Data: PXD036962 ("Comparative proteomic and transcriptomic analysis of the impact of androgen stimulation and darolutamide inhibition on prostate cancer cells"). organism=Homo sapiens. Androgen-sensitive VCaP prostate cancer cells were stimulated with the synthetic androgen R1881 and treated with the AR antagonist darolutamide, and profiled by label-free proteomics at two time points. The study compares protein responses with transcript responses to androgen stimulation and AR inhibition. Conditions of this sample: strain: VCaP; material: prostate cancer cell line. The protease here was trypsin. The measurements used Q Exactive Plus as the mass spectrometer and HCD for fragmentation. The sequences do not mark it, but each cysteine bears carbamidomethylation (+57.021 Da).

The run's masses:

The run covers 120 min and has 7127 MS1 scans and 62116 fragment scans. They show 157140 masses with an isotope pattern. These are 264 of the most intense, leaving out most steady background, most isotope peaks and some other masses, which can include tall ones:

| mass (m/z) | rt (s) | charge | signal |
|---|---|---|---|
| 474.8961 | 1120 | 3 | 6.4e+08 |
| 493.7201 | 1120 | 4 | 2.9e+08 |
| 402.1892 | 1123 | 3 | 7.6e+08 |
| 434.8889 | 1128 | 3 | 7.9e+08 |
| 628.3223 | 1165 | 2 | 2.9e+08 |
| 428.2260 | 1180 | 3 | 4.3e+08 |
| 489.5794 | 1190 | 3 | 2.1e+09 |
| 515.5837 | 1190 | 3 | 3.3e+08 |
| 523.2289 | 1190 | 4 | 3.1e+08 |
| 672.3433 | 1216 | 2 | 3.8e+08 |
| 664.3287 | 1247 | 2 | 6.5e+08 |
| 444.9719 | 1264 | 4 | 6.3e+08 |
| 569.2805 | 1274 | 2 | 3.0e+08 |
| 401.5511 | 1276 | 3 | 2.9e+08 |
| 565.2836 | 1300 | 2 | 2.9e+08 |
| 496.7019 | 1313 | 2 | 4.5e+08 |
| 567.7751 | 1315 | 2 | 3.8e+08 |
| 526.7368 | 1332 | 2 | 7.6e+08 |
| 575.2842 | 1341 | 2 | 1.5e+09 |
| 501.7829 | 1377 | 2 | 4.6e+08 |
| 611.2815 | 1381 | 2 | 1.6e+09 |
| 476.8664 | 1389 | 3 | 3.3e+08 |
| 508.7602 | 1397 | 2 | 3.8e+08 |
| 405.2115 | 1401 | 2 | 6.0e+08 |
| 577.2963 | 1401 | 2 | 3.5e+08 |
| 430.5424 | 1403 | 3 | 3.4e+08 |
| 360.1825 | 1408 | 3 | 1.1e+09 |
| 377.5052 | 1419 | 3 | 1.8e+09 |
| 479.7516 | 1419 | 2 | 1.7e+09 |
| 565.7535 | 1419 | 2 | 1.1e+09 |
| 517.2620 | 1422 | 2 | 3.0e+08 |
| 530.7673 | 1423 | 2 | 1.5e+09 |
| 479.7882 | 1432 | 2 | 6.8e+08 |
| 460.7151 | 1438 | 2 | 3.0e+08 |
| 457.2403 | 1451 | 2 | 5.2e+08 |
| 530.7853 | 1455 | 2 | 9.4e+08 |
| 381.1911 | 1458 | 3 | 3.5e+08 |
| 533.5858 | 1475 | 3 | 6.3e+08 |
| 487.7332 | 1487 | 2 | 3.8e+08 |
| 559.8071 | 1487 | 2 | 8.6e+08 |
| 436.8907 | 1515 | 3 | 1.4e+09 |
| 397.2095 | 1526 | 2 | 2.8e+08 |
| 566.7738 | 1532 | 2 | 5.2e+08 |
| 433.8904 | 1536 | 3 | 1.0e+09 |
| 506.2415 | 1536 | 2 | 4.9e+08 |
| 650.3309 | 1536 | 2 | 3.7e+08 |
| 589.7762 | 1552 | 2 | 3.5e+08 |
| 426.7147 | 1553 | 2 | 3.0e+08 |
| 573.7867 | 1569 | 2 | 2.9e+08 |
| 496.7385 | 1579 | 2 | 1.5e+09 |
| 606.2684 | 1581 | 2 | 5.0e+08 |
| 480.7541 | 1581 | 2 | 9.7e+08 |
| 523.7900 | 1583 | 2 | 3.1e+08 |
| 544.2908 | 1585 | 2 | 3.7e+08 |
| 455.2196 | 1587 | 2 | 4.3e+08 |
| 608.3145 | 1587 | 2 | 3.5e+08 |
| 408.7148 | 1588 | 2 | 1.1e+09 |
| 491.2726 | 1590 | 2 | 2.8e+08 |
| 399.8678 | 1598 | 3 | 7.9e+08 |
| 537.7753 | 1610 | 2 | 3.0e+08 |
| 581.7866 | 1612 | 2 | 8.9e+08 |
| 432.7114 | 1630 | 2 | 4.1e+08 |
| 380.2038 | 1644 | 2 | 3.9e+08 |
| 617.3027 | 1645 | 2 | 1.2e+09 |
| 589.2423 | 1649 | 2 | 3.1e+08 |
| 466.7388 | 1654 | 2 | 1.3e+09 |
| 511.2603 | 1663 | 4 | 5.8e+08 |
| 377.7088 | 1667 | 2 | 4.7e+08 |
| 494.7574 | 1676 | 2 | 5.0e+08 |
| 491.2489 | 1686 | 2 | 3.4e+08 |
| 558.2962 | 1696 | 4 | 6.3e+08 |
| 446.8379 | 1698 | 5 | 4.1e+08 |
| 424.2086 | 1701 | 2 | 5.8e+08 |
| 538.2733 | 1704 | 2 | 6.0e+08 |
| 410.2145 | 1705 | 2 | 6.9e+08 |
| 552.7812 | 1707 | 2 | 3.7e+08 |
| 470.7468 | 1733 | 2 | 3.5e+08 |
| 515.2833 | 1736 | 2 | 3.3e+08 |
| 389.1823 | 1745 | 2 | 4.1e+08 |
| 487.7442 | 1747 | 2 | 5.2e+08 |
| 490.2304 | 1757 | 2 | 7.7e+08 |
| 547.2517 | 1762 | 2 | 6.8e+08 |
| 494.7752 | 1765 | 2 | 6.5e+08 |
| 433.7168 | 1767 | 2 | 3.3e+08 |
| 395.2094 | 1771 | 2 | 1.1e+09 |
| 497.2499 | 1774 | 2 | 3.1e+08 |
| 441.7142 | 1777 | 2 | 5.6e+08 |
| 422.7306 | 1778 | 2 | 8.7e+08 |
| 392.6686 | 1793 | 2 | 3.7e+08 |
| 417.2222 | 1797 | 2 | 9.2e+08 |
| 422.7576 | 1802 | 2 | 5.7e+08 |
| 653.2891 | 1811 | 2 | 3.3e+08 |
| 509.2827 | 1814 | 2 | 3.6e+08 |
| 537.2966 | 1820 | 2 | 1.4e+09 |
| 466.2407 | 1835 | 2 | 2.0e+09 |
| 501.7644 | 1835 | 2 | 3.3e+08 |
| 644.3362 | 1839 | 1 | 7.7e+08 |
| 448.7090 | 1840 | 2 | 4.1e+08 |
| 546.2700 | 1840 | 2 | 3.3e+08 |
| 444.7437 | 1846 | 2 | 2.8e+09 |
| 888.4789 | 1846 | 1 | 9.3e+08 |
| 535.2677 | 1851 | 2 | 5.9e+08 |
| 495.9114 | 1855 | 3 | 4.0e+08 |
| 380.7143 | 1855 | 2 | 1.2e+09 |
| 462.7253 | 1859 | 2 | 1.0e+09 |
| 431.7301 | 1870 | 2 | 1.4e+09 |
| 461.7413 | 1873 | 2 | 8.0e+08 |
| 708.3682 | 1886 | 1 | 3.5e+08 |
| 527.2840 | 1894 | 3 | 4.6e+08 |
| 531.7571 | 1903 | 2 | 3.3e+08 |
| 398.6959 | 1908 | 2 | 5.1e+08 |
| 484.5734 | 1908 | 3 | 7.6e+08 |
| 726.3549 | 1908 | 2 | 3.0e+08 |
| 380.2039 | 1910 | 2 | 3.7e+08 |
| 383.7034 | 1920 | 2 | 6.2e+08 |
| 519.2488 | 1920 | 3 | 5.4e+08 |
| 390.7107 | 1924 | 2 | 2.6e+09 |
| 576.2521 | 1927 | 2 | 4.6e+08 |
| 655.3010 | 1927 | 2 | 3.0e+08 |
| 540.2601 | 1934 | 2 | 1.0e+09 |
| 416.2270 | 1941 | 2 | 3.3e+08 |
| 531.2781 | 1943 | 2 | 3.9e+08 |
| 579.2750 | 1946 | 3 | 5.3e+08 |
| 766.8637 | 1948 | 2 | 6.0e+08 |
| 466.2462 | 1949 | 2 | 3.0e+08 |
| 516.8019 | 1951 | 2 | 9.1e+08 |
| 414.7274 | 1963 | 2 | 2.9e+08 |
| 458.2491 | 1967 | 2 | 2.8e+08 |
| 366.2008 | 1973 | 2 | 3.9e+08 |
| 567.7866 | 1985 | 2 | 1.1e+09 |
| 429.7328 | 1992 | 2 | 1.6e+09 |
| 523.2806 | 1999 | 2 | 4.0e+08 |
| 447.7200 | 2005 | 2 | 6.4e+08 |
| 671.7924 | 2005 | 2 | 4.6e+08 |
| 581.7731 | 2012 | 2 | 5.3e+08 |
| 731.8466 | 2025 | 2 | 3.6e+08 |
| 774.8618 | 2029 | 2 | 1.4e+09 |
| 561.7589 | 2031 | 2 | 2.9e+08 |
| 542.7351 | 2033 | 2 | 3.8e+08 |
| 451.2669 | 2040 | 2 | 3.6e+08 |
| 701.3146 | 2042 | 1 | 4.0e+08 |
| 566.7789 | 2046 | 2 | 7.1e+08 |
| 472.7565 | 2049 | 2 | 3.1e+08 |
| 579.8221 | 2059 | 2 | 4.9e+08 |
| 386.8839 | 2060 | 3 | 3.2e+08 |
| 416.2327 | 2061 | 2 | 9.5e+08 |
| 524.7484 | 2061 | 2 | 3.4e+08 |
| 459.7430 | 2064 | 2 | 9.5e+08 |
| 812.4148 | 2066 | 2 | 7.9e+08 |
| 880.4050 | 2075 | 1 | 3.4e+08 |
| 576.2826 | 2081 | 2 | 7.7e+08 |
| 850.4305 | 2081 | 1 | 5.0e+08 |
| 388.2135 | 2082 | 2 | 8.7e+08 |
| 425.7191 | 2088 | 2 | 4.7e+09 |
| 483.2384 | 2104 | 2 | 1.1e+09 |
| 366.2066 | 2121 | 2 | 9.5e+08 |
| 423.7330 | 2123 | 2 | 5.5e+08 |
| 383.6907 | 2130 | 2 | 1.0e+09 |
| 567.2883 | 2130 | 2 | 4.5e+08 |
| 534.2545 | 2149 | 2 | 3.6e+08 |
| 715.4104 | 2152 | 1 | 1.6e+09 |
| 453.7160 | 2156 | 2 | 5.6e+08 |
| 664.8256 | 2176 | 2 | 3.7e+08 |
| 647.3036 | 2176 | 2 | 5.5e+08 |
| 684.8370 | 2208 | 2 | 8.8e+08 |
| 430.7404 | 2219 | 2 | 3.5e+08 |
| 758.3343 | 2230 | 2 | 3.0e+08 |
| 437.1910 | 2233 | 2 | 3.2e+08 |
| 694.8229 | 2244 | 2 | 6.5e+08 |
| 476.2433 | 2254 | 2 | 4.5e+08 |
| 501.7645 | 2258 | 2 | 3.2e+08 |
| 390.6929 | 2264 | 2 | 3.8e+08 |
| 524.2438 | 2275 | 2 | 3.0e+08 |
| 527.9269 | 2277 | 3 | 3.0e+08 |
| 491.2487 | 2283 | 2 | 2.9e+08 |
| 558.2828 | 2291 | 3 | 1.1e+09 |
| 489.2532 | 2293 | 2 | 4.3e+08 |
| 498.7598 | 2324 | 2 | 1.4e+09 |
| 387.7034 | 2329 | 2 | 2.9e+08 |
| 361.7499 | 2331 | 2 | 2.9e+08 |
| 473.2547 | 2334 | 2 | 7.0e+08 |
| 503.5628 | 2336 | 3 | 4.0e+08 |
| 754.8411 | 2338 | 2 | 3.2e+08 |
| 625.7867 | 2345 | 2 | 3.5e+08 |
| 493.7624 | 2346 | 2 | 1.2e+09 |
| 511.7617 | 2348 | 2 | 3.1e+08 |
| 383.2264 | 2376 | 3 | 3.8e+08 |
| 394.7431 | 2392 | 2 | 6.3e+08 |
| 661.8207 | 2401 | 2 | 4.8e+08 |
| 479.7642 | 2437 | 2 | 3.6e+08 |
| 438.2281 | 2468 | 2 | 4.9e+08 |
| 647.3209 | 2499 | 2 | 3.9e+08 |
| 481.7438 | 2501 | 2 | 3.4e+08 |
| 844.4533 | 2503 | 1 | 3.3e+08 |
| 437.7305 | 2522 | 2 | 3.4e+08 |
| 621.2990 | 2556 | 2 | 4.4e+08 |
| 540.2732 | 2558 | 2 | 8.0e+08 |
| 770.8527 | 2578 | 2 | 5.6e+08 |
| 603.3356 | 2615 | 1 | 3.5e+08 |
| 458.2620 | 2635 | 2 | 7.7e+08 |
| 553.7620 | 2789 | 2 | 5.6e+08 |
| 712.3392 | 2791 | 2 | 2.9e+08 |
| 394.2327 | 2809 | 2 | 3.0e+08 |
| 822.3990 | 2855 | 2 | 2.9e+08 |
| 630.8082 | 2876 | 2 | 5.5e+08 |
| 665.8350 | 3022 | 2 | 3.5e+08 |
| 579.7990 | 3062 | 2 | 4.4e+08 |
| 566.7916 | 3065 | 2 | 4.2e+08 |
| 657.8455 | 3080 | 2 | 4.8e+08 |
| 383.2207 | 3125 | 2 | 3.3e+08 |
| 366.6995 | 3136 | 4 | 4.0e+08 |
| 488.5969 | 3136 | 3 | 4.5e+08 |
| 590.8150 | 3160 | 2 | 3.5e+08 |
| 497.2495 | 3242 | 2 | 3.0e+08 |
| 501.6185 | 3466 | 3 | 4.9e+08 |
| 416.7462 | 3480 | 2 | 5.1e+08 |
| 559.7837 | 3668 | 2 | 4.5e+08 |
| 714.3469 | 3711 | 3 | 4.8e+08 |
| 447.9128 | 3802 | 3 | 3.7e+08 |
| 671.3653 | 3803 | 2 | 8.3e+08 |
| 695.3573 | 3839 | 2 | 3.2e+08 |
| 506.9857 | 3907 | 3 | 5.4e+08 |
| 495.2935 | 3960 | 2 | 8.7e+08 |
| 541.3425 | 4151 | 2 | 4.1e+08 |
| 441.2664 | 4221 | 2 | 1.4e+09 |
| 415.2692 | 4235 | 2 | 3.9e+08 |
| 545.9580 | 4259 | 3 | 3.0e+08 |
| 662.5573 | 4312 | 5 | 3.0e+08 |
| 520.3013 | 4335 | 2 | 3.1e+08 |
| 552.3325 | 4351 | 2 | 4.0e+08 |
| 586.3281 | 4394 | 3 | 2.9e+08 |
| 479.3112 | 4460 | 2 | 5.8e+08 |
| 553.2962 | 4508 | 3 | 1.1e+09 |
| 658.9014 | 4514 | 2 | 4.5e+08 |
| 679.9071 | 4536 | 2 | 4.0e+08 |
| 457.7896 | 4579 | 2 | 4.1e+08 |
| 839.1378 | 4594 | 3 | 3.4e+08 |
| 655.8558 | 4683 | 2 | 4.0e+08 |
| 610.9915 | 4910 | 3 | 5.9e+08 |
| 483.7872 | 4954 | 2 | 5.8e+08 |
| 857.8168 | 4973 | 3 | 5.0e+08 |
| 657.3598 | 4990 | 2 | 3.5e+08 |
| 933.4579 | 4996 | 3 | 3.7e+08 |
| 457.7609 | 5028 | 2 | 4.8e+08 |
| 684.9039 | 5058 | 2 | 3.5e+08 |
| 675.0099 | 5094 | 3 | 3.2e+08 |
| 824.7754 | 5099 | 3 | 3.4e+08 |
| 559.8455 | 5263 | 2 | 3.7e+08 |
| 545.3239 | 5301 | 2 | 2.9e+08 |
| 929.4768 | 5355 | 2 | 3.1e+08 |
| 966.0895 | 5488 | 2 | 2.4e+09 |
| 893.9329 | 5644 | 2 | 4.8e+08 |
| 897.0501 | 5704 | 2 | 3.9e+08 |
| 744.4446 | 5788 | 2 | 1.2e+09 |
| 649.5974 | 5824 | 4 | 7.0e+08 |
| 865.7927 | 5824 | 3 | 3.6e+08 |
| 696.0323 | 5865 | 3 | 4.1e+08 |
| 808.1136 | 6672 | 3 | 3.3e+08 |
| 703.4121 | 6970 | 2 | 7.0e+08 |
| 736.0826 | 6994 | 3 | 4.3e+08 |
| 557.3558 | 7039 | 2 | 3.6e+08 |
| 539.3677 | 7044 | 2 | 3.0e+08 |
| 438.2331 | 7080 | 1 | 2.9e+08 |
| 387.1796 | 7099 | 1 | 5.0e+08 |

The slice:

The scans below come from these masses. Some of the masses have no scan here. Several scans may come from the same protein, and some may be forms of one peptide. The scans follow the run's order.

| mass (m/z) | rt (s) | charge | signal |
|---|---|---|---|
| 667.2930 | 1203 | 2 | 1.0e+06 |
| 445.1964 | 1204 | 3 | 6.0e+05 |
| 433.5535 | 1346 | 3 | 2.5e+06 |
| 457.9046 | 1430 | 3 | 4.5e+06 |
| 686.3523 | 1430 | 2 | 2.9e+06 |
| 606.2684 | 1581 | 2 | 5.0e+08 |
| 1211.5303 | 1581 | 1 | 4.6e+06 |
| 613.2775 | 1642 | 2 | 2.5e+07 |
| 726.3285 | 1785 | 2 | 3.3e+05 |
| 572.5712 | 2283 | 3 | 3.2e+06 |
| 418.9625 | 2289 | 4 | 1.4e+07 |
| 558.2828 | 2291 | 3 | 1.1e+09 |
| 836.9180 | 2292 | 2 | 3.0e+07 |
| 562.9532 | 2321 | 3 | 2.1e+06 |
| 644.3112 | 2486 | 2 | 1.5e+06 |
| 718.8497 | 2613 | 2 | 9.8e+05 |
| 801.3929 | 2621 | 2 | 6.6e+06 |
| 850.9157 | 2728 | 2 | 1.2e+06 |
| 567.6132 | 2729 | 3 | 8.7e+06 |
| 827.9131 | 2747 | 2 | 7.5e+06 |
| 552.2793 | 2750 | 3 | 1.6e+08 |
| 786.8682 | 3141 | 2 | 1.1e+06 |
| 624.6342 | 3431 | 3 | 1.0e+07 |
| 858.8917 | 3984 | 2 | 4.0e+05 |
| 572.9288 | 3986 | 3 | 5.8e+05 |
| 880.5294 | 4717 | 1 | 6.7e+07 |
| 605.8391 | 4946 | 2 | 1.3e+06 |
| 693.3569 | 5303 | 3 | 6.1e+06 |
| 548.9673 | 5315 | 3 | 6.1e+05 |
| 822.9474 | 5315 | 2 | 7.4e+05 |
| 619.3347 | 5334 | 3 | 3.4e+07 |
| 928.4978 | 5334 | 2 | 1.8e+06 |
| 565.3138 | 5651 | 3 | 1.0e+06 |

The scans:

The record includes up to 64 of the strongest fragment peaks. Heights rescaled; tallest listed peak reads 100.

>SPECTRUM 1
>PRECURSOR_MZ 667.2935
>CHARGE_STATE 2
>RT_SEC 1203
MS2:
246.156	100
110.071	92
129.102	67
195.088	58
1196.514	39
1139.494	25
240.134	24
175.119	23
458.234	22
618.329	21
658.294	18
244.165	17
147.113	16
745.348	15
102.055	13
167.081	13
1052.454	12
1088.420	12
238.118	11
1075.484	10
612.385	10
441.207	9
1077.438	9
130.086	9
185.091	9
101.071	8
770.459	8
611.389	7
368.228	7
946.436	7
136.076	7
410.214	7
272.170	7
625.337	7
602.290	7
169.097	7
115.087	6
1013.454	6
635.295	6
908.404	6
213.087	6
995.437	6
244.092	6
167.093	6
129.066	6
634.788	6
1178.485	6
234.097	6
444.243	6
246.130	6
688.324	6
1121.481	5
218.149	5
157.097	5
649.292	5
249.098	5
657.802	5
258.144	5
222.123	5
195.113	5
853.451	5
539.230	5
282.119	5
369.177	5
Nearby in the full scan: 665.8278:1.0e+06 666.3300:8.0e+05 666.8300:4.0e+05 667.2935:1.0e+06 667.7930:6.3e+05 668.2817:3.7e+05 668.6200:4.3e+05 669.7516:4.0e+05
Interpreted peaks:
immonium E	102.06
immonium H	110.07
immonium Y	136.08
a2	167.09
y1	175.12
internal PD-CO	185.09
b2	195.09
internal PD	213.09
y2	246.16
b3	282.12
y4-NH3	441.21
y4	458.23
precursor-H2O++	658.29
y6	688.32
y7	745.35
y8	908.40
y9	995.44
y10	1052.45
b11	1088.42
y11-H2O	1121.48
y11	1139.49
y12-H2O	1178.49
y12	1196.51
Candidate: HGSGSYGTEPDAR (high, 99%)

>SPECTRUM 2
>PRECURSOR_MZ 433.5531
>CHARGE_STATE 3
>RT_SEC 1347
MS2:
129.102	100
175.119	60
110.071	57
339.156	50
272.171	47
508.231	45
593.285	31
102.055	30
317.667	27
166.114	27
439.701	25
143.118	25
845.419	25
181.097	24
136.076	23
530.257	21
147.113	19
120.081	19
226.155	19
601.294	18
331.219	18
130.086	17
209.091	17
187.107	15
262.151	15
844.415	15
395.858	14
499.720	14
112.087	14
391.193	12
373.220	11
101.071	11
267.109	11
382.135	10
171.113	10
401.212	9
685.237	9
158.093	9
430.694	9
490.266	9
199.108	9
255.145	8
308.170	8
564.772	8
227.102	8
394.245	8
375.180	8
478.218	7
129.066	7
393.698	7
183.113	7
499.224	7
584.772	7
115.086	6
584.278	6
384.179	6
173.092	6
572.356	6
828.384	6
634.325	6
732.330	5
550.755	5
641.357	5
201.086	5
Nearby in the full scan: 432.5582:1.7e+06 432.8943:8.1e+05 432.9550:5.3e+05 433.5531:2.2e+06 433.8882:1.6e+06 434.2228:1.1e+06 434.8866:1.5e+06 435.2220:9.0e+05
Interpreted peaks:
immonium E	102.06
immonium H	110.07
immonium R-NH3	112.09
a2	143.12
y1-NH3	158.09
y2++	166.11
b2	171.11
y1	175.12
internal GIH	308.17
y5++	317.67
y2	331.22
y8+++	339.16
y6++	375.18
internal HED	382.14
y10+++	395.86
y7-H2O++	430.69
y7++	439.70
y8-H2O++	499.22
y8-NH3++	499.72
y8++	508.23
y9++	564.77
y10-H2O++	584.28
y10-NH3++	584.77
y10++	593.29
y5	634.33
y6-NH3	732.33
Candidate: LGIHEDSTN(+0.98)RR (high, 99%)

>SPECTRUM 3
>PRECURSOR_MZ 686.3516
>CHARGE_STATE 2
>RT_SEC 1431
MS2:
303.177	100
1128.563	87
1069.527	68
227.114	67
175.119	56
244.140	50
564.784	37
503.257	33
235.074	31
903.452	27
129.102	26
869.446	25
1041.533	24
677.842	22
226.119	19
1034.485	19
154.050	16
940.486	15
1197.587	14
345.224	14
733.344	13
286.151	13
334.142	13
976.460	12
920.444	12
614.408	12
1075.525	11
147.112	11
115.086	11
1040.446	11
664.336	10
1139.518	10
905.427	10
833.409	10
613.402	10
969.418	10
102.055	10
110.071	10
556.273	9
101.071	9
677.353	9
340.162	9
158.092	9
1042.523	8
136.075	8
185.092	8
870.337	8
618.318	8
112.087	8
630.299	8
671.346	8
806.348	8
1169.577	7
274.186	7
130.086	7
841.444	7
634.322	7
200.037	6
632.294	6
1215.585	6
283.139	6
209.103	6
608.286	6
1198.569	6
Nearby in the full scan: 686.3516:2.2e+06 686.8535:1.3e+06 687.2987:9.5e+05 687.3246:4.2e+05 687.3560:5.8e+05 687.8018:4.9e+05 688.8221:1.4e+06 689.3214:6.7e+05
Interpreted peaks:
immonium Q	101.07
immonium E	102.06
immonium R-NH3	112.09
y1-NH3	158.09
y1	175.12
internal PQ	226.12
b2-NH3	227.11
b2	244.14
internal PQG	283.14
y2-NH3	286.15
y2	303.18
y4	503.26
y10-NH3++	556.27
y10++	564.78
y5	632.29
y11-NH3++	634.32
precursor-NH3++	677.84
y6	733.34
b8	869.45
y8	903.45
b9	940.49
a10	1041.53
b10	1069.53
y10	1128.56
b11	1197.59
Candidate: SRPQGLTEAEQR (high, 99%)
Probable co-eluting peptide: SM(+15.99)VAVM(+15.99)DSDTTGK/2 at m/z 687.30, with y1 147.11, b2 235.07, b3 334.14, y6 608.29, y9 969.42, y11 1139.52

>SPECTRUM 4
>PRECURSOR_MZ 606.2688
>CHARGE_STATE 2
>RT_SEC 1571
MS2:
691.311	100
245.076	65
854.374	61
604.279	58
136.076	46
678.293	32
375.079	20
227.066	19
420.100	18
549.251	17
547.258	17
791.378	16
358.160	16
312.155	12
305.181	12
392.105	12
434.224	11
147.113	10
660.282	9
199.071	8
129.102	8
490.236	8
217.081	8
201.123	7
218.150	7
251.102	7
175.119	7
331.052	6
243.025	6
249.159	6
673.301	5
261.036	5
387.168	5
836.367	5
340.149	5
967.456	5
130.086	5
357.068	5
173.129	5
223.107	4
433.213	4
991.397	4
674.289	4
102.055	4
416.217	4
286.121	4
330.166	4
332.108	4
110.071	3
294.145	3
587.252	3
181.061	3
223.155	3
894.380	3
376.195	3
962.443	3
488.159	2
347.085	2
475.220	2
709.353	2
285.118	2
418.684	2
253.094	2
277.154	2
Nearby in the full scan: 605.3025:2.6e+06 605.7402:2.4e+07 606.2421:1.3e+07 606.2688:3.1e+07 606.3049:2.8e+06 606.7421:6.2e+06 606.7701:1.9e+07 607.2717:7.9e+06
Interpreted peaks:
a1	102.06
immonium Y	136.08
y1	175.12
a2	217.08
internal YS-CO	223.11
b2-H2O	227.07
b2	245.08
internal IY-CO	249.16
internal YS	251.10
internal IY	277.15
a3	330.17
b3-H2O	340.15
b3	358.16
y4	376.20
y10-H2O++	418.68
y5	433.21
y6	490.24
y7	547.26
y8-NH3	587.25
y8	604.28
y9-H2O	673.30
y9-NH3	674.29
y9	691.31
y10-H2O	836.37
y10	854.37
y11	967.46
Candidate: EDIYSGGGGGGSR (high, 99%)

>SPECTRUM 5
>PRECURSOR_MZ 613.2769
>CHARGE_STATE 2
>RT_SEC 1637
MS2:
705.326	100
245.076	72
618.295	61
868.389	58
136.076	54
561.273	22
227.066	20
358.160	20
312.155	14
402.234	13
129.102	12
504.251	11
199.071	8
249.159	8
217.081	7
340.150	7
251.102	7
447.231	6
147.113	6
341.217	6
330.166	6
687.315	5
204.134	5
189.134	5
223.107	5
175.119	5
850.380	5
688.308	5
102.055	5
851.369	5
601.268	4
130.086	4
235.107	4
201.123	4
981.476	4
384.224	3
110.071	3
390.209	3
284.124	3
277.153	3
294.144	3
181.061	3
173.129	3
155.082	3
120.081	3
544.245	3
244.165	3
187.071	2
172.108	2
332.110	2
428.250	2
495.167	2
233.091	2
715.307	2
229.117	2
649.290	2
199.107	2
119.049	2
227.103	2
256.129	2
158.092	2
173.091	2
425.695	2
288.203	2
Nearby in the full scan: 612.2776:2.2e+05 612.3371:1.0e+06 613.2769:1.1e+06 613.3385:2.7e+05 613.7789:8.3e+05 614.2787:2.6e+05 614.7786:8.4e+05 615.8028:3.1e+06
Compared with scan 4, this peptide measures about 14.02 Da heavier. The peaks in common include scan 4's b2 and b3. Moved by the same mass: that scan's y1 to 189.13, y4 to 390.21, y5 to 447.23, y6 to 504.25, y7 to 561.27.
Interpreted peaks:
a1	102.06
immonium Y	136.08
y1-NH3	172.11
y1	189.13
internal DI-CO	201.12
a2	217.08
internal YS-CO	223.11
b2-H2O	227.07
internal DI	229.12
internal YS-H2O	233.09
b2	245.08
internal IY-CO	249.16
internal YS	251.10
internal IY	277.15
a3	330.17
b3-H2O	340.15
b3	358.16
y4	390.21
y10-H2O++	425.70
y5	447.23
y6	504.25
y7-NH3	544.25
y7	561.27
y8-NH3	601.27
y8	618.30
y9-H2O	687.32
y9	705.33
y10-H2O	850.38
y10-NH3	851.37
y10	868.39
y11	981.48
Candidate: EDIYSGGGGGGSR(+14.02) (fairly high, 85%); alternatively anything else (very low, 15%)

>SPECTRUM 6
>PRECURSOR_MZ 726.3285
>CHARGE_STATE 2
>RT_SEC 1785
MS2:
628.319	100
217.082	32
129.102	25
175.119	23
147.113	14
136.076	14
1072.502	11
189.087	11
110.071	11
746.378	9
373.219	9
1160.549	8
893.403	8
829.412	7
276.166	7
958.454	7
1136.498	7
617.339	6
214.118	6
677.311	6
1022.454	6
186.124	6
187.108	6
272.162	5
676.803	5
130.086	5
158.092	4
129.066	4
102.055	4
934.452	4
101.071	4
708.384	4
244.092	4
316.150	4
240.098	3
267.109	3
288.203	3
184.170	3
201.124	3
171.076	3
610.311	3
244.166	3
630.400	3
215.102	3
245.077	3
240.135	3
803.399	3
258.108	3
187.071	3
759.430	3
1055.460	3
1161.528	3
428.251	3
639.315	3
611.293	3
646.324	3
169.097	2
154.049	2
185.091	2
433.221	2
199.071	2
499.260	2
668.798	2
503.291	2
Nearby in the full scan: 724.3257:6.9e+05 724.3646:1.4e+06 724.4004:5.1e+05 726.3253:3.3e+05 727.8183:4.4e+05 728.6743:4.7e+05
Interpreted peaks:
immonium E	102.06
y1-NH3	158.09
y1	175.12
a2	189.09
b2-H2O	199.07
b2	217.08
y2	276.17
b3	316.15
y4	503.29
y5	617.34
y6	746.38
y7-CH4SO	829.41
y8-CH4SO	958.45
y8	1022.45
y9-CH4SO	1072.50
y9	1136.50
Candidate: SEVNEM(+15.99)ENNLTR (high, 99%)

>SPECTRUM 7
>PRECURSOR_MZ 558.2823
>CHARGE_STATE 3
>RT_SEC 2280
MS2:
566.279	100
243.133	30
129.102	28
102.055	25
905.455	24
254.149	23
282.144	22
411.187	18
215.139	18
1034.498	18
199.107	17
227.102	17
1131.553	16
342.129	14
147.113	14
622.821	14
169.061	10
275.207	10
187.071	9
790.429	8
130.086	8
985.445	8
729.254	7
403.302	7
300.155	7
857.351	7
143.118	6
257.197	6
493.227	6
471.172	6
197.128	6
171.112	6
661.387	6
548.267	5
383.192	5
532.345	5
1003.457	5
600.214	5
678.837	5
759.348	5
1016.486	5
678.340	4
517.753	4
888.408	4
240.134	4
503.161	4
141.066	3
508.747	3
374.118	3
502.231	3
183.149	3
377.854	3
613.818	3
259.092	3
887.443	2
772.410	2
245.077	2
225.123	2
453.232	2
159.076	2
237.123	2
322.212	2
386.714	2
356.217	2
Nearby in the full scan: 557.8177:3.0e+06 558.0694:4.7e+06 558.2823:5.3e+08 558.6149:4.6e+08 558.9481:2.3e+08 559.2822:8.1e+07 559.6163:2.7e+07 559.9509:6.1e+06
Interpreted peaks:
a1	102.06
y1-H2O	129.10
y1-NH3	130.09
internal GL-CO	143.12
y1	147.11
a2	159.08
b2-H2O	169.06
internal GL	171.11
b2	187.07
internal PE-CO	199.11
internal LE-CO	215.14
internal LE-H2O	225.12
internal PE	227.10
internal LE	243.13
internal ED	245.08
y2-H2O	257.20
internal EE	259.09
y2	275.21
b3-H2O	282.14
b3	300.16
internal PED	342.13
internal LEL	356.22
internal EDE	374.12
y6-H2O++	386.71
y3	403.30
b4-H2O	411.19
y7++	453.23
internal PEDE	471.17
internal EDEE	503.16
y8-H2O++	508.75
y8++	517.75
y4	532.35
y9++	566.28
internal PEDEE	600.21
y10-H2O++	613.82
y10++	622.82
y5	661.39
y11-H2O++	678.34
y11-H2O++ isotope	678.84
internal PEDEEE	729.25
y6	790.43
y7-H2O	887.44
y7	905.46
y8-H2O	1016.49
y8	1034.50
y9	1131.55
Candidate: EGLELPEDEEEKKK (high, 99%)

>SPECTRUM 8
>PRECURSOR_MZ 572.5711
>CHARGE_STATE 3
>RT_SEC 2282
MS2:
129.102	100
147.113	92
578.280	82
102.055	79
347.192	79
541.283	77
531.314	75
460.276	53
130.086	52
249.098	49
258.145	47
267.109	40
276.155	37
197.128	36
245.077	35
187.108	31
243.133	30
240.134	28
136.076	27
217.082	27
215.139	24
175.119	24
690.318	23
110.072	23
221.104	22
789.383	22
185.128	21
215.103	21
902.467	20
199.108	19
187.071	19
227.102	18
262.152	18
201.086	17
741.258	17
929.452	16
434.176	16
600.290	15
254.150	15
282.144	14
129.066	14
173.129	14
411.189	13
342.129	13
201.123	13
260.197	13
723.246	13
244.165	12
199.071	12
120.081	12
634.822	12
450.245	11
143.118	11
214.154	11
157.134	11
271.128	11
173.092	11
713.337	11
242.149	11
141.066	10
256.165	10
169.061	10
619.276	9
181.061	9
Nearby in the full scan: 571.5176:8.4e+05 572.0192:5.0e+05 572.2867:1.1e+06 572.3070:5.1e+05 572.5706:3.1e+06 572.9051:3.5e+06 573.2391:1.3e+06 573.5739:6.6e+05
Interpreted peaks: no ion series assigned
Candidate: no peptide assigned

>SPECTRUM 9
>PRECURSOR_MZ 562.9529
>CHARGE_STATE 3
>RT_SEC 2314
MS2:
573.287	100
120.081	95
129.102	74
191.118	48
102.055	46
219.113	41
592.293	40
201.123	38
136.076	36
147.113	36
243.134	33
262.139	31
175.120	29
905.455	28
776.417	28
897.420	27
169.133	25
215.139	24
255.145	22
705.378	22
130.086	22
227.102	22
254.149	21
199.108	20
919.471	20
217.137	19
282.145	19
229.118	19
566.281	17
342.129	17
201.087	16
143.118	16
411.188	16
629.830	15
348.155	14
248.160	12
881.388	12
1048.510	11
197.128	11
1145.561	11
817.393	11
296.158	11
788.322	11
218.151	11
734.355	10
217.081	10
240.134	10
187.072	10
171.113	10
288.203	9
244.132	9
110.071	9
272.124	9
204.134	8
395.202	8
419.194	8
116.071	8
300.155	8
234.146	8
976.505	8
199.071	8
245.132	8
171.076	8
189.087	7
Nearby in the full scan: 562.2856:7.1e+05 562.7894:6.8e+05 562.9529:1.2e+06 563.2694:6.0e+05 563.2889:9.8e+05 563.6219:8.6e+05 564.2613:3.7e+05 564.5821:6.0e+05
Interpreted peaks:
a1	102.06
y1-H2O	129.10
y1-NH3	130.09
y1	147.11
b2	187.07
b3-H2O	282.15
b3	300.16
b4-H2O	411.19
y9++	573.29
y10++	629.83
b8	897.42
y7	919.47
y8	1048.51
y9	1145.56
Candidate: EGLELPED(+14.02)EEEKKK (very low, 20%); alternatively EGLELPEDEEEK(+14.02)KK (very low, 15%); alternatively EGLELPEDEEEKK(+14.02)K (very low, 15%); alternatively EGLELPE(+14.02)DEEEKKK (very low, 10%); alternatively anything else (low, 40%)
The site of the modification is ambiguous.

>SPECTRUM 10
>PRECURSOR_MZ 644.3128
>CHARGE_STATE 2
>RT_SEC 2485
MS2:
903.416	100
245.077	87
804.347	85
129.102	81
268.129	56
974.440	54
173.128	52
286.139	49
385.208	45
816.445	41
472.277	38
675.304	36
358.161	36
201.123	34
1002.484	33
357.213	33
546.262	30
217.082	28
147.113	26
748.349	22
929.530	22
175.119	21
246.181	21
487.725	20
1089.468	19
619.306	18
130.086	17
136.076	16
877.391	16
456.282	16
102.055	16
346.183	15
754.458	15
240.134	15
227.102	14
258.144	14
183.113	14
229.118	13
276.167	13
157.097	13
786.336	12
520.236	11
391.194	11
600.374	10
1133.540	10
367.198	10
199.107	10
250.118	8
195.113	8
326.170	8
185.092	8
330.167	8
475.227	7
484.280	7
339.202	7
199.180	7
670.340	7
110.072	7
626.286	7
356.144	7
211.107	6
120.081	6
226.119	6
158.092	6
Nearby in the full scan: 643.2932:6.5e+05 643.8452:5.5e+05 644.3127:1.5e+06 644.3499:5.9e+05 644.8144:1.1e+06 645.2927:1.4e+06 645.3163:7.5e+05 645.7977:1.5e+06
Interpreted peaks:
immonium E	102.06
a1	129.10
b1	157.10
y1-NH3	158.09
y1	175.12
internal EV-CO	201.12
internal EV-H2O	211.11
internal EV	229.12
a2	258.14
b2-H2O	268.13
b2	286.14
y3	346.18
a3	357.21
internal VEE	358.16
b3-H2O	367.20
b3	385.21
a4	456.28
y4	475.23
b4	484.28
b9-NH3++	520.24
y5	546.26
y6	675.30
y7-H2O	786.34
y7	804.35
y8	903.42
y9	1002.48
Candidate: (+27.99)-KEVVEEAENGR (medium, 65%); alternatively K(+27.99)EVVEEAENGR (very low, 15%); alternatively anything else (very low, 20%)
The site of the modification is ambiguous.

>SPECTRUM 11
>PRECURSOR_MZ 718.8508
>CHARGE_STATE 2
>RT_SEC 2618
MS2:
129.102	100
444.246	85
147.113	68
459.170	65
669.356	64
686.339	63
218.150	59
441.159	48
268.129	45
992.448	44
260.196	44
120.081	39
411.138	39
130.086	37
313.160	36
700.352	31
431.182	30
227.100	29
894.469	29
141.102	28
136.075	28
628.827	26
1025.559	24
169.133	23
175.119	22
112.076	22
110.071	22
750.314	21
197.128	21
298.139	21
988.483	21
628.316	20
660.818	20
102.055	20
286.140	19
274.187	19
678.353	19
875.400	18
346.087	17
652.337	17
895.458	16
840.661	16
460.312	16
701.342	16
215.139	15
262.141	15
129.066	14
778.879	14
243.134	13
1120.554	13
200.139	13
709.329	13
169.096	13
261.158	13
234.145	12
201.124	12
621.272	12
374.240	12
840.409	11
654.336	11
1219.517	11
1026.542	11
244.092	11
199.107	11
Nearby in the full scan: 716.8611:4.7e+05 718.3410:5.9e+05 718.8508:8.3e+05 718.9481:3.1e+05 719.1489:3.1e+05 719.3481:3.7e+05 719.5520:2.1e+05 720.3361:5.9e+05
Interpreted peaks:
a1	102.06
y1-H2O	129.10
y1-NH3	130.09
immonium Y	136.08
y1	147.11
y2	261.16
b2-H2O	268.13
b2	286.14
y3	374.24
y10++	654.34
y7	875.40
y8	988.48
Candidate: EK(+27.99)YIDQEELNK (medium, 80%); alternatively (+27.99)-EKYIDQEELNK (very low, 10%)
The site of the modification is ambiguous.

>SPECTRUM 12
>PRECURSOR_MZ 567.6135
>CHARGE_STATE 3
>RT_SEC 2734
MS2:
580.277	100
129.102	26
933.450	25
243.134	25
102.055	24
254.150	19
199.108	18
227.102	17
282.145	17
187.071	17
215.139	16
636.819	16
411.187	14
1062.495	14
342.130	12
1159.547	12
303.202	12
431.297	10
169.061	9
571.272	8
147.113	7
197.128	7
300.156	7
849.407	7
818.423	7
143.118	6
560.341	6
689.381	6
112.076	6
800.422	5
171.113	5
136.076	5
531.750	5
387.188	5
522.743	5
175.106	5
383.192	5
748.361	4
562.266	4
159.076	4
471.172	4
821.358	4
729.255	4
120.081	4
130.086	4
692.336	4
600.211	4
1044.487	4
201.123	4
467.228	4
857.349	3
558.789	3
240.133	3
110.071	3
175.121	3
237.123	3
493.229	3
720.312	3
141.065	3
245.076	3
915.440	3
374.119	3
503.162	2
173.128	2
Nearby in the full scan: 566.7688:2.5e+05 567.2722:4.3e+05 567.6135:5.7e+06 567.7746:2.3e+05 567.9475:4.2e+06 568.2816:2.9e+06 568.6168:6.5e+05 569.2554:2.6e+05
Relative to scan 7, this peptide measures about 27.99 Da heavier. The peaks in common include that scan's b2, b3 and y1. Moved by the same mass: that scan's y2 to 303.20, y3 to 431.30, y4 to 560.34, y5 to 689.38, y6 to 818.42.
Interpreted peaks:
a1	102.06
y1-H2O	129.10
y1-NH3	130.09
internal GL-CO	143.12
y1	147.11
a2	159.08
b2-H2O	169.06
internal GL	171.11
b2	187.07
internal PE-CO	199.11
internal LE-CO	215.14
internal PE	227.10
internal LE	243.13
internal ED	245.08
b3-H2O	282.15
b3	300.16
y2	303.20
internal PED	342.13
internal EDE	374.12
internal EEK	387.19
b4-H2O	411.19
y3	431.30
y7++	467.23
internal PEDE	471.17
internal EDEE	503.16
y8-H2O++	522.74
y8++	531.75
y4	560.34
y9-H2O++	571.27
y9++	580.28
internal PEDEE	600.21
y10++	636.82
y5	689.38
y11-H2O++	692.34
internal PEDEEE	729.26
y6	818.42
y7-H2O	915.44
y7	933.45
y8-H2O	1044.49
y8	1062.50
y9	1159.55
Candidate: EGLELPEDEEEKK(+27.99)K (fairly high, 85%); alternatively anything else (very low, 15%)

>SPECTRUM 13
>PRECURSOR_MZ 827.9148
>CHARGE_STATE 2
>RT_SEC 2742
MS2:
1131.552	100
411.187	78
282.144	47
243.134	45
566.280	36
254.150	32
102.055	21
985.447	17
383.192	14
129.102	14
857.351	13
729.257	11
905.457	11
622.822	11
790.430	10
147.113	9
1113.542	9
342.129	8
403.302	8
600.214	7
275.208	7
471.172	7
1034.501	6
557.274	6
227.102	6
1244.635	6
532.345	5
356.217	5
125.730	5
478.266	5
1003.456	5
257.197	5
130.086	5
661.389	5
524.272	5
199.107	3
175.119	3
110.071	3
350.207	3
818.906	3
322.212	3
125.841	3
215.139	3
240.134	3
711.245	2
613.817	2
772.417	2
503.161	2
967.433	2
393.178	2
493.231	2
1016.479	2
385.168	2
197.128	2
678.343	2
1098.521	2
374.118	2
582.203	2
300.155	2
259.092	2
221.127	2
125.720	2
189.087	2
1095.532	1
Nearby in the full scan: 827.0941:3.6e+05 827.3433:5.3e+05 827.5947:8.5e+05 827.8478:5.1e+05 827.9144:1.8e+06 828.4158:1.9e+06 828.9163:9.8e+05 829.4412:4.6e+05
Relative to scan 7, the neutral mass is about 18.01 Da lighter. Recurring here: scan 7's y4, y5, y6, y7, y8, y9, y9++ and y10++.
Interpreted peaks:
a1	102.06
y1-H2O	129.10
y1-NH3	130.09
y1	147.11
internal PE-CO	199.11
internal PE	227.10
y2-H2O	257.20
internal EE	259.09
y2	275.21
b3-H2O	282.14
b3	300.16
internal PED	342.13
internal EDE	374.12
a4	383.19
b4-H2O	393.18
y3	403.30
b4	411.19
internal PEDE	471.17
internal EDEE	503.16
b5	524.27
y4	532.35
y9-H2O++	557.27
y9++	566.28
internal PEDEE	600.21
y10-H2O++	613.82
y10++	622.82
y5	661.39
y11++	678.34
internal PEDEEE	729.26
y6-H2O	772.42
y6	790.43
precursor-H2O++	818.91
y7	905.46
y8-H2O	1016.48
y8	1034.50
y9-H2O	1113.54
y9	1131.55
y10	1244.64
Candidate: EGLE(-18.01)LPEDEEEKKK (fairly high, 85%); alternatively anything else (very low, 15%)

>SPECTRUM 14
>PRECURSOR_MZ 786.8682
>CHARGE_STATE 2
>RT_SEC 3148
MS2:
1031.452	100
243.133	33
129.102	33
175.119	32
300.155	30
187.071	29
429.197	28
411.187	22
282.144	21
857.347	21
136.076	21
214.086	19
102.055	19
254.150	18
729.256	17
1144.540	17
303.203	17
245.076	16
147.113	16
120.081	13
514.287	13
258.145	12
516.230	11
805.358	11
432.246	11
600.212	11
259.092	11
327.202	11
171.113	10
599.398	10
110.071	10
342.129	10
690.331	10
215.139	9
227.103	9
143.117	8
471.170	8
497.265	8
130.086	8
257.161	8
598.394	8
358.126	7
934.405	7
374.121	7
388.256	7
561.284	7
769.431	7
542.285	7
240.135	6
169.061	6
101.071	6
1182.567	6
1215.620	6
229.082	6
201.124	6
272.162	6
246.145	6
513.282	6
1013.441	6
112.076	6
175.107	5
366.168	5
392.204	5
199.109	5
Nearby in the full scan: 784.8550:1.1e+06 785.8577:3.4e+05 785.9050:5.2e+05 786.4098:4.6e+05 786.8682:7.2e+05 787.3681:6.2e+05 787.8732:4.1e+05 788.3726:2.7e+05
Relative to scan 12, this peptide measures about 128.10 Da lighter. The peaks in common include scan 12's b2, b3, y1 and y2. Shifted by that mass: that scan's y4 to 432.25 (y3 here), y5 to 561.28 (y4 here), y6 to 690.33 (y5 here), y7 to 805.36 (y6 here), y8 to 934.41 (y7 here).
Interpreted peaks:
a1	102.06
y1-H2O	129.10
y1-NH3	130.09
internal GL-CO	143.12
y1	147.11
b2-H2O	169.06
internal GL	171.11
b2	187.07
internal PE-CO	199.11
internal LE-CO	215.14
internal PE	227.10
internal LE	243.13
internal ED	245.08
internal EE	259.09
a3	272.16
b3-H2O	282.14
b3	300.16
y2	303.20
internal PED	342.13
internal EDE	374.12
b4-H2O	411.19
b4	429.20
y3	432.25
internal PEDE	471.17
a5	514.29
y8++	516.23
b5	542.29
y4	561.28
internal PEDEE	600.21
y5	690.33
internal PEDEEE	729.26
y6	805.36
y7	934.41
y8-H2O	1013.44
y8	1031.45
y9	1144.54
Candidate: EGLELPEDEEEK(+27.99)K (fairly high, 90%)

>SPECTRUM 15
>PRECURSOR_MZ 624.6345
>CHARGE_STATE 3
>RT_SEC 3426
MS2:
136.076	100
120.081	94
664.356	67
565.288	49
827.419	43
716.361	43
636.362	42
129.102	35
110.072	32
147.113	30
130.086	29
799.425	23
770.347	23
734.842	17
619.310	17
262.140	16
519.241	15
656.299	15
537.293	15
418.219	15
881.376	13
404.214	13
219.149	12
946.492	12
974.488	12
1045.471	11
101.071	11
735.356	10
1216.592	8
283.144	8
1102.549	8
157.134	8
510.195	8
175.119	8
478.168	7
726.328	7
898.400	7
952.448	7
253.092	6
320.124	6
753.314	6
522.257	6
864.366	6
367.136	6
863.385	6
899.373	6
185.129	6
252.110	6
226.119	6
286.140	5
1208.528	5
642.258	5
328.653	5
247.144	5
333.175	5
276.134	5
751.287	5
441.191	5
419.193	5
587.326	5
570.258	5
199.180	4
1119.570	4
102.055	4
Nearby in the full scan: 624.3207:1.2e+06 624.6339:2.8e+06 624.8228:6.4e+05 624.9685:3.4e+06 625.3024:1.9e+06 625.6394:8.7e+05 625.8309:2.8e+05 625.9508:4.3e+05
Interpreted peaks:
immonium Q	101.07
immonium H	110.07
immonium F	120.08
y1-H2O	129.10
y1-NH3	130.09
immonium Y	136.08
y1	147.11
internal FV-CO	219.15
internal FV	247.14
internal NH	252.11
internal HD	253.09
y2	262.14
internal FQ	276.13
b5++	283.14
y6++	328.65
y3	333.18
internal NHD	367.14
y4	404.21
b4	418.22
y8-NH3++	441.19
y5	519.24
a5	537.29
b5	565.29
a6	636.36
y6	656.30
b6	664.36
b12-NH3++	726.33
b12++	734.84
y7-NH3	753.31
y7	770.35
a7	799.43
b7	827.42
b15++	863.39
y8-NH3	881.38
y8	898.40
a8	946.49
b8	974.49
y9	1045.47
b9	1102.55
y10	1208.53
b10	1216.59
Candidate: RGFGFVYFQNHDAADK (high, 99%)

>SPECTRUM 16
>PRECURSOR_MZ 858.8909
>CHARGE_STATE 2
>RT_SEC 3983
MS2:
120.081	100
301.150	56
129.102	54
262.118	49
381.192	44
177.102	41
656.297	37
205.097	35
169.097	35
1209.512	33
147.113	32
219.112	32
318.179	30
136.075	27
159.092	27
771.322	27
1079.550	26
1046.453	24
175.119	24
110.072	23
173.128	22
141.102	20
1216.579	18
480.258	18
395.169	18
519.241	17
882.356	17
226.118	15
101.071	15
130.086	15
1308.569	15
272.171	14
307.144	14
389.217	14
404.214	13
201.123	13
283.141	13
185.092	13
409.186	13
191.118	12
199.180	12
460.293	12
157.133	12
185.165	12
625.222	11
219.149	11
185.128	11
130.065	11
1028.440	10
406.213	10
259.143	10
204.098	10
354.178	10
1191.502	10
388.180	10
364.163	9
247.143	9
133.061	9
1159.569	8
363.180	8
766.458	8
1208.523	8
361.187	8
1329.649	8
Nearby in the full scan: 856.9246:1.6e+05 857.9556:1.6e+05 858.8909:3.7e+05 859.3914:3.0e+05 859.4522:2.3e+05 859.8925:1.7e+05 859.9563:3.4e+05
Relative to scan 15, this peptide measures about 155.11 Da lighter. Shared peaks include that scan's y1, y4, y5 and y6.
Interpreted peaks:
immonium Q	101.07
immonium H	110.07
immonium F	120.08
y1-H2O	129.10
y1-NH3	130.09
immonium Y	136.08
y1	147.11
a2	177.10
b2	205.10
internal FV-CO	219.15
internal FV	247.14
b3	262.12
a4	381.19
internal HDAA	395.17
y4	404.21
b4	409.19
y5	519.24
y6	656.30
y7	771.32
y8-NH3	882.36
y9-H2O	1028.44
y9	1046.45
y10-H2O	1191.50
y10	1209.51
y11	1308.57
Candidate: GFGFVYFQN(+0.98)HDAADK (high, 99%)

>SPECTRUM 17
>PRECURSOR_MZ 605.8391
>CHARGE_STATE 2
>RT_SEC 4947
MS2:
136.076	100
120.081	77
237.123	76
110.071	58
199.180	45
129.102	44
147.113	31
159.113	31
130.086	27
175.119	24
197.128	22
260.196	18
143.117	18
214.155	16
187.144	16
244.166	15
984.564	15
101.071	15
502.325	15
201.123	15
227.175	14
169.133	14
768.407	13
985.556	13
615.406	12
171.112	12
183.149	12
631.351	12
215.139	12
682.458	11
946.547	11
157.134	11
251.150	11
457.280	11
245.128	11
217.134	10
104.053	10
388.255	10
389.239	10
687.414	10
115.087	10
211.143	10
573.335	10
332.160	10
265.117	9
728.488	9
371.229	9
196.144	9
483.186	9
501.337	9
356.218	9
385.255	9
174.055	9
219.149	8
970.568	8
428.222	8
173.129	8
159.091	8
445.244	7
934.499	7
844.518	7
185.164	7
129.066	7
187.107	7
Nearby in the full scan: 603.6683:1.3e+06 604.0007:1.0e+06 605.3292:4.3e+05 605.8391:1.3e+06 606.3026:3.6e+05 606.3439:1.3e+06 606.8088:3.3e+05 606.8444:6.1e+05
Interpreted peaks:
y1-H2O	129.10
y1-NH3	130.09
immonium Y	136.08
y1	147.11
immonium W	159.09
a2	237.12
y2	260.20
b2	265.12
internal IIE	356.22
y3-H2O	371.23
y3	389.24
internal W(+31.99)II	445.24
b3	483.19
y4	502.33
y5	615.41
y6	728.49
y7	946.55
Candidate: TYW(+31.99)IIIELK (fairly high, 90%)

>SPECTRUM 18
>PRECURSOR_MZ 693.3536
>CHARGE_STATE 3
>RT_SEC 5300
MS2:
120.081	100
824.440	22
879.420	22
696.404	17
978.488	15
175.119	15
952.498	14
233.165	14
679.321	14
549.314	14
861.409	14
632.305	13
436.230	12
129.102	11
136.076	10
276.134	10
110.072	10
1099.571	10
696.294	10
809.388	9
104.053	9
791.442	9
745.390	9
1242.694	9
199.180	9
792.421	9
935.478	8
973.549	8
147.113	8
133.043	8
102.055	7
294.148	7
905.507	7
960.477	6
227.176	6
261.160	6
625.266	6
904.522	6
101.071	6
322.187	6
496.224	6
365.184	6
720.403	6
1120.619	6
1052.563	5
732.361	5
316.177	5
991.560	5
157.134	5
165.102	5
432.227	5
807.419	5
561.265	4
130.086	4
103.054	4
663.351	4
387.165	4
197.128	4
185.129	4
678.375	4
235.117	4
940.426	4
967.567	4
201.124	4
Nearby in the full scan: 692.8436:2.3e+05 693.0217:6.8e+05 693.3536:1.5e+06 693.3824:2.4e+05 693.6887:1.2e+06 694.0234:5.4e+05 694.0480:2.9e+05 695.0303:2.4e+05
Interpreted peaks:
immonium Q	101.07
immonium E	102.06
immonium M	104.05
immonium H	110.07
immonium F	120.08
y1-H2O	129.10
y1-NH3	130.09
y1	147.11
a2	199.18
b2	227.18
y2	294.15
y3	365.18
y4-CH4SO	432.23
y4	496.22
y5-CH4SO	561.27
y5	625.27
y6-CH4SO	632.31
b6	720.40
y7-CH4SO	745.39
b7	791.44
y7	809.39
b8	904.52
y8	940.43
b9-H2O	973.55
b9	991.56
b10-H2O	1120.62
Candidate: LLVEHQAISFMLAEMAM(+15.99)K (high, 99%)

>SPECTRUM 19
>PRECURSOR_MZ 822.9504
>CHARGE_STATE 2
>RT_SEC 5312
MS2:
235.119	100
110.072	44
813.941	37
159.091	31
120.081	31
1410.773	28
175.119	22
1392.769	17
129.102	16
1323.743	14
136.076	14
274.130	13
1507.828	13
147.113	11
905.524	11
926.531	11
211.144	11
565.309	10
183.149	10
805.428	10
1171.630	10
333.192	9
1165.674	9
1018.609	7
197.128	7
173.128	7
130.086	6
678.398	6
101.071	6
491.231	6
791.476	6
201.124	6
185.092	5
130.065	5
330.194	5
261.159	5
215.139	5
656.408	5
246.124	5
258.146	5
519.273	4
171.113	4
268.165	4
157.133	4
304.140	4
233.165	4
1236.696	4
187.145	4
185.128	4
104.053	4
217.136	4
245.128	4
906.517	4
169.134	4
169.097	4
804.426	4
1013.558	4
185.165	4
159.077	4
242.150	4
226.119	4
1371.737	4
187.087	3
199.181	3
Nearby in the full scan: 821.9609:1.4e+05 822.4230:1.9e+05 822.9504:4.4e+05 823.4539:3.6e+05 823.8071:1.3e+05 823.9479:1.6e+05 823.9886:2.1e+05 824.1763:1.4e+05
Interpreted peaks:
immonium H	110.07
immonium F	120.08
internal SA	159.08
internal IG	171.11
y1	175.12
internal PS	185.09
internal FL-CO	233.17
b2	235.12
y2-NH3	245.13
internal FL	261.16
b3-H2O	304.14
y5	565.31
y6	678.40
y7	791.48
precursor-H2O++	813.94
y8	905.52
y9	1018.61
y10	1165.67
y12	1323.74
y13-H2O	1392.77
y13	1410.77
y14	1507.83
Candidate: HPSSAFLNLIGFVSR (high, 99%)

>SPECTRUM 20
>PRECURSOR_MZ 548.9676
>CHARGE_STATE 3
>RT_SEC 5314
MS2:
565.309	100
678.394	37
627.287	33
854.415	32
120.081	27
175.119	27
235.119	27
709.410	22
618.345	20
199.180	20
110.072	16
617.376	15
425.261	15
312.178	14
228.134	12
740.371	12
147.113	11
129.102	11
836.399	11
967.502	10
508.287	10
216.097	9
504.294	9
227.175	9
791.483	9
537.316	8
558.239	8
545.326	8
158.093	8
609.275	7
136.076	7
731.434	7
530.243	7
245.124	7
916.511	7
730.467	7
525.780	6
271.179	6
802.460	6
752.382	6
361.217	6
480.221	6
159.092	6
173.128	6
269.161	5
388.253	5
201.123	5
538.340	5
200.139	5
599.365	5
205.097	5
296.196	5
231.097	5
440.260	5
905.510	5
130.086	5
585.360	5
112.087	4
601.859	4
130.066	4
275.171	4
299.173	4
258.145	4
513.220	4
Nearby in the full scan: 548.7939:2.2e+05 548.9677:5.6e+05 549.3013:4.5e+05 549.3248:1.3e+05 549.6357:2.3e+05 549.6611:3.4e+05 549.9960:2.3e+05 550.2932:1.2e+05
Same neutral mass as scan 19, at another charge and at about the same time. The peaks in common include scan 19's b2, y1, y5, y6 and y7.
Interpreted peaks:
immonium H	110.07
immonium R-NH3	112.09
immonium F	120.08
y1-NH3	158.09
y1	175.12
internal LI-CO	199.18
internal LN-CO	200.14
b4++	205.10
internal LI	227.18
internal LN	228.13
b2	235.12
y2-NH3	245.12
y3	361.22
b5	480.22
y4	508.29
y5	565.31
b6-H2O	609.28
b6	627.29
y6	678.39
b7	740.37
y7	791.48
b8-H2O	836.40
b8	854.42
b9	967.50
Candidate: HPSSAFLNLIGFVSR (high, 99%)

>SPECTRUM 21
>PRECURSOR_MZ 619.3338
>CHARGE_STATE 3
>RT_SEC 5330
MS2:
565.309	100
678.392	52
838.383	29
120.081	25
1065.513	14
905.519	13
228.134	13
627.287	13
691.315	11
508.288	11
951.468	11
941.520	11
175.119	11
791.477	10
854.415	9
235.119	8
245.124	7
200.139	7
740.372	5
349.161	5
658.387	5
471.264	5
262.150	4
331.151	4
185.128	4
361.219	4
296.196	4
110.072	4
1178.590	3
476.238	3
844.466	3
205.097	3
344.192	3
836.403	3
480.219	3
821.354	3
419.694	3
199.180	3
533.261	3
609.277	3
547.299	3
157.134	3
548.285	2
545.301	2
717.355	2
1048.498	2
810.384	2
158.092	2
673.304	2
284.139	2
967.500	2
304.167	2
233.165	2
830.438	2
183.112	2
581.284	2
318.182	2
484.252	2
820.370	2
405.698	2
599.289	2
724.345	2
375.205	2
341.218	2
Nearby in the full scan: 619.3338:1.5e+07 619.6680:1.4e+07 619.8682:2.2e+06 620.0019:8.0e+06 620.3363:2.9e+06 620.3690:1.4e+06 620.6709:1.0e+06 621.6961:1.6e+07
Against scan 19, this peptide measures about 211.09 Da heavier. Shared peaks include scan 19's y1, y5, y6, y7 and y8.
Interpreted peaks:
immonium H	110.07
immonium F	120.08
y1-NH3	158.09
y1	175.12
internal LN-CO	200.14
internal GF	205.10
internal LN	228.13
internal PH	235.12
y2-NH3	245.12
y2	262.15
internal GFV	304.17
internal IGF	318.18
b3-H2O	331.15
internal LNL	341.22
y3-NH3	344.19
b3	349.16
y3	361.22
internal FLN	375.21
b8++	419.69
b9++	476.24
y4	508.29
b10++	533.26
y5-H2O	547.30
y5-NH3	548.29
y5	565.31
b11-NH3++	581.28
b7-H2O	673.30
y6	678.39
b7	691.32
y7	791.48
a8	810.38
b8-H2O	820.37
b8-NH3	821.35
b8	838.38
y8	905.52
b9	951.47
b10	1065.51
b11	1178.59
Candidate: NPHPSSAFLNLIGFVSR (high, 99%)

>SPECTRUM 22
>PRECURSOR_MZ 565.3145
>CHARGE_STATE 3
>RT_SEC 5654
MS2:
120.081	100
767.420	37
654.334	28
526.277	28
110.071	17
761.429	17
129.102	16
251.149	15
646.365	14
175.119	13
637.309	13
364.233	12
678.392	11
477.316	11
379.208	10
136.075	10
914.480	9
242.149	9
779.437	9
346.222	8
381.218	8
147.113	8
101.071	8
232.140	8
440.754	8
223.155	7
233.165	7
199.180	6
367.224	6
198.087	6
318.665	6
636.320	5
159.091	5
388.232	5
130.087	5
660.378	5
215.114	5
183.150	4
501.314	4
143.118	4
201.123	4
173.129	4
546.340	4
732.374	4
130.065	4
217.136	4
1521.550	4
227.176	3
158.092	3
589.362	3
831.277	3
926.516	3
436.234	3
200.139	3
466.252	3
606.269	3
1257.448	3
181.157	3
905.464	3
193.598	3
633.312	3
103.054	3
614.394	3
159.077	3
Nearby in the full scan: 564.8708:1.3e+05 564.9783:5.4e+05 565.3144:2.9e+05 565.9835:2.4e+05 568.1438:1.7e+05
Interpreted peaks:
immonium Q	101.07
immonium H	110.07
immonium F	120.08
y1-NH3	158.09
internal LS-CO	173.13
y1	175.12
internal LL-CO	199.18
internal LS	201.12
y2-NH3	215.11
a2	223.16
internal LL	227.18
y2	232.14
internal LQ	242.15
b2	251.15
b3-H2O	346.22
b3	364.23
y3	379.21
b7-H2O++	381.22
b4	477.32
y4	526.28
b5-H2O	546.34
y5-NH3	637.31
y5	654.33
b6-H2O	660.38
b6	678.39
b7-H2O	761.43
y6	767.42
b7	779.44
y7	914.48
b8	926.52
Candidate: HLLLSNTFLQFFGR picked at isotope +1 (high, 99%)

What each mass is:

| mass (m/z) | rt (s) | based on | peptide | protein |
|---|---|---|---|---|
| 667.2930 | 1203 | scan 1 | HGSGSYGTEPDAR | BAIAP2L2 |
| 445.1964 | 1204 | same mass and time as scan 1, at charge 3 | HGSGSYGTEPDAR | BAIAP2L2 |
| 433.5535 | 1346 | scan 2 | LGIHEDSTN(+0.98)RR | HSP90AB1 |
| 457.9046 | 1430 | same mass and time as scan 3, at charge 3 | SRPQGLTEAEQR | NFKB2 |
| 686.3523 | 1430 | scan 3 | SRPQGLTEAEQR | NFKB2 |
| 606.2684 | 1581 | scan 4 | EDIYSGGGGGGSR | HNRNPA0 |
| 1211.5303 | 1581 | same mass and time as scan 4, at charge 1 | EDIYSGGGGGGSR | HNRNPA0 |
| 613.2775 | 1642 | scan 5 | EDIYSGGGGGGSR(+14.02) | HNRNPA0 |
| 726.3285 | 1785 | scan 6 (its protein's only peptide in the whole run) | SEVNEM(+15.99)ENNLTR | TAB2 (rests on one peptide) |
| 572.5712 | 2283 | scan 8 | unknown | - |
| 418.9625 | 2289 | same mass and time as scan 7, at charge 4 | EGLELPEDEEEKKK | HSP90AB1 (or a close relative) |
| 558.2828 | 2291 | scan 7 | EGLELPEDEEEKKK | HSP90AB1 (or a close relative) |
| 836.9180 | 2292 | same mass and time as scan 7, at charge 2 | EGLELPEDEEEKKK | HSP90AB1 (or a close relative) |
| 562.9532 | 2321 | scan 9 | EGLELPED(+14.02)EEEKKK (only a guess) | HSP90AB1 (or a close relative), if the peptide is right |
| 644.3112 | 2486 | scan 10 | (+27.99)-KEVVEEAENGR (uncertain) | PTMA, if the peptide is right |
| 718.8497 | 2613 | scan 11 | EK(+27.99)YIDQEELNK (site uncertain) | HSP90AB1 (or a close relative) |
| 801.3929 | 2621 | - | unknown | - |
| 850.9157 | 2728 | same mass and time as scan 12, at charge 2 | EGLELPEDEEEKK(+27.99)K | HSP90AB1 (or a close relative) |
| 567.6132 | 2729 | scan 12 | EGLELPEDEEEKK(+27.99)K | HSP90AB1 (or a close relative) |
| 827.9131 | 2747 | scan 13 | EGLE(-18.01)LPEDEEEKKK | HSP90AB1 (or a close relative) |
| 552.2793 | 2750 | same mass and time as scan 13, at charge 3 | EGLE(-18.01)LPEDEEEKKK | HSP90AB1 (or a close relative) |
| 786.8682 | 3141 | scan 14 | EGLELPEDEEEK(+27.99)K | HSP90AB1 (or a close relative) |
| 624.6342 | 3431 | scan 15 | RGFGFVYFQNHDAADK | HNRNPA0 |
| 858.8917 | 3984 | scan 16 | GFGFVYFQN(+0.98)HDAADK | HNRNPA0 |
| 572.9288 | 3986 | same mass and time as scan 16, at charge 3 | GFGFVYFQN(+0.98)HDAADK | HNRNPA0 |
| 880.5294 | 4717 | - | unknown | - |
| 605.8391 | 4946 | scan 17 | TYW(+31.99)IIIELK | EPCAM |
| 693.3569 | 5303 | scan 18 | LLVEHQAISFMLAEMAM(+15.99)K | ACADM |
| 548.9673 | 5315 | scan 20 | HPSSAFLNLIGFVSR | BLVRA |
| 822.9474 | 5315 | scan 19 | HPSSAFLNLIGFVSR | BLVRA |
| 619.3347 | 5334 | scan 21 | NPHPSSAFLNLIGFVSR | BLVRA |
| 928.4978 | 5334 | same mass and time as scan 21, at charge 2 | NPHPSSAFLNLIGFVSR | BLVRA |
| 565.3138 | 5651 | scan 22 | HLLLSNTFLQFFGR picked at isotope +1 | BAIAP2L2 |

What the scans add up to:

- Scans 1 and 22: 2 peptides of BAR/IMD domain-containing adapter protein 2-like 2 (BAIAP2L2, Q6UXY1). These scans cover residues 191-204 and 270-282 of its 529 residues.
- Scans 2, 7, 11, 12, 13 and 14: 4 peptides of Heat shock protein HSP 90-beta (HSP90AB1, P08238). These scans cover residues 274-284, 439-449 and 539-552 of its 724 residues. 3 of the peptides could also come from a close relative. Scan 9 may belong here too.
- Scans 4, 5, 15 and 16: 3 peptides of Heterogeneous nuclear ribonucleoprotein A0 (HNRNPA0, Q13151). These scans cover residues 139-154 and 177-189 of its 305 residues.
- Scans 19, 20 and 21: 2 peptides of Biliverdin reductase A (BLVRA, P53004). These scans cover residues 29-45 of its 296 residues.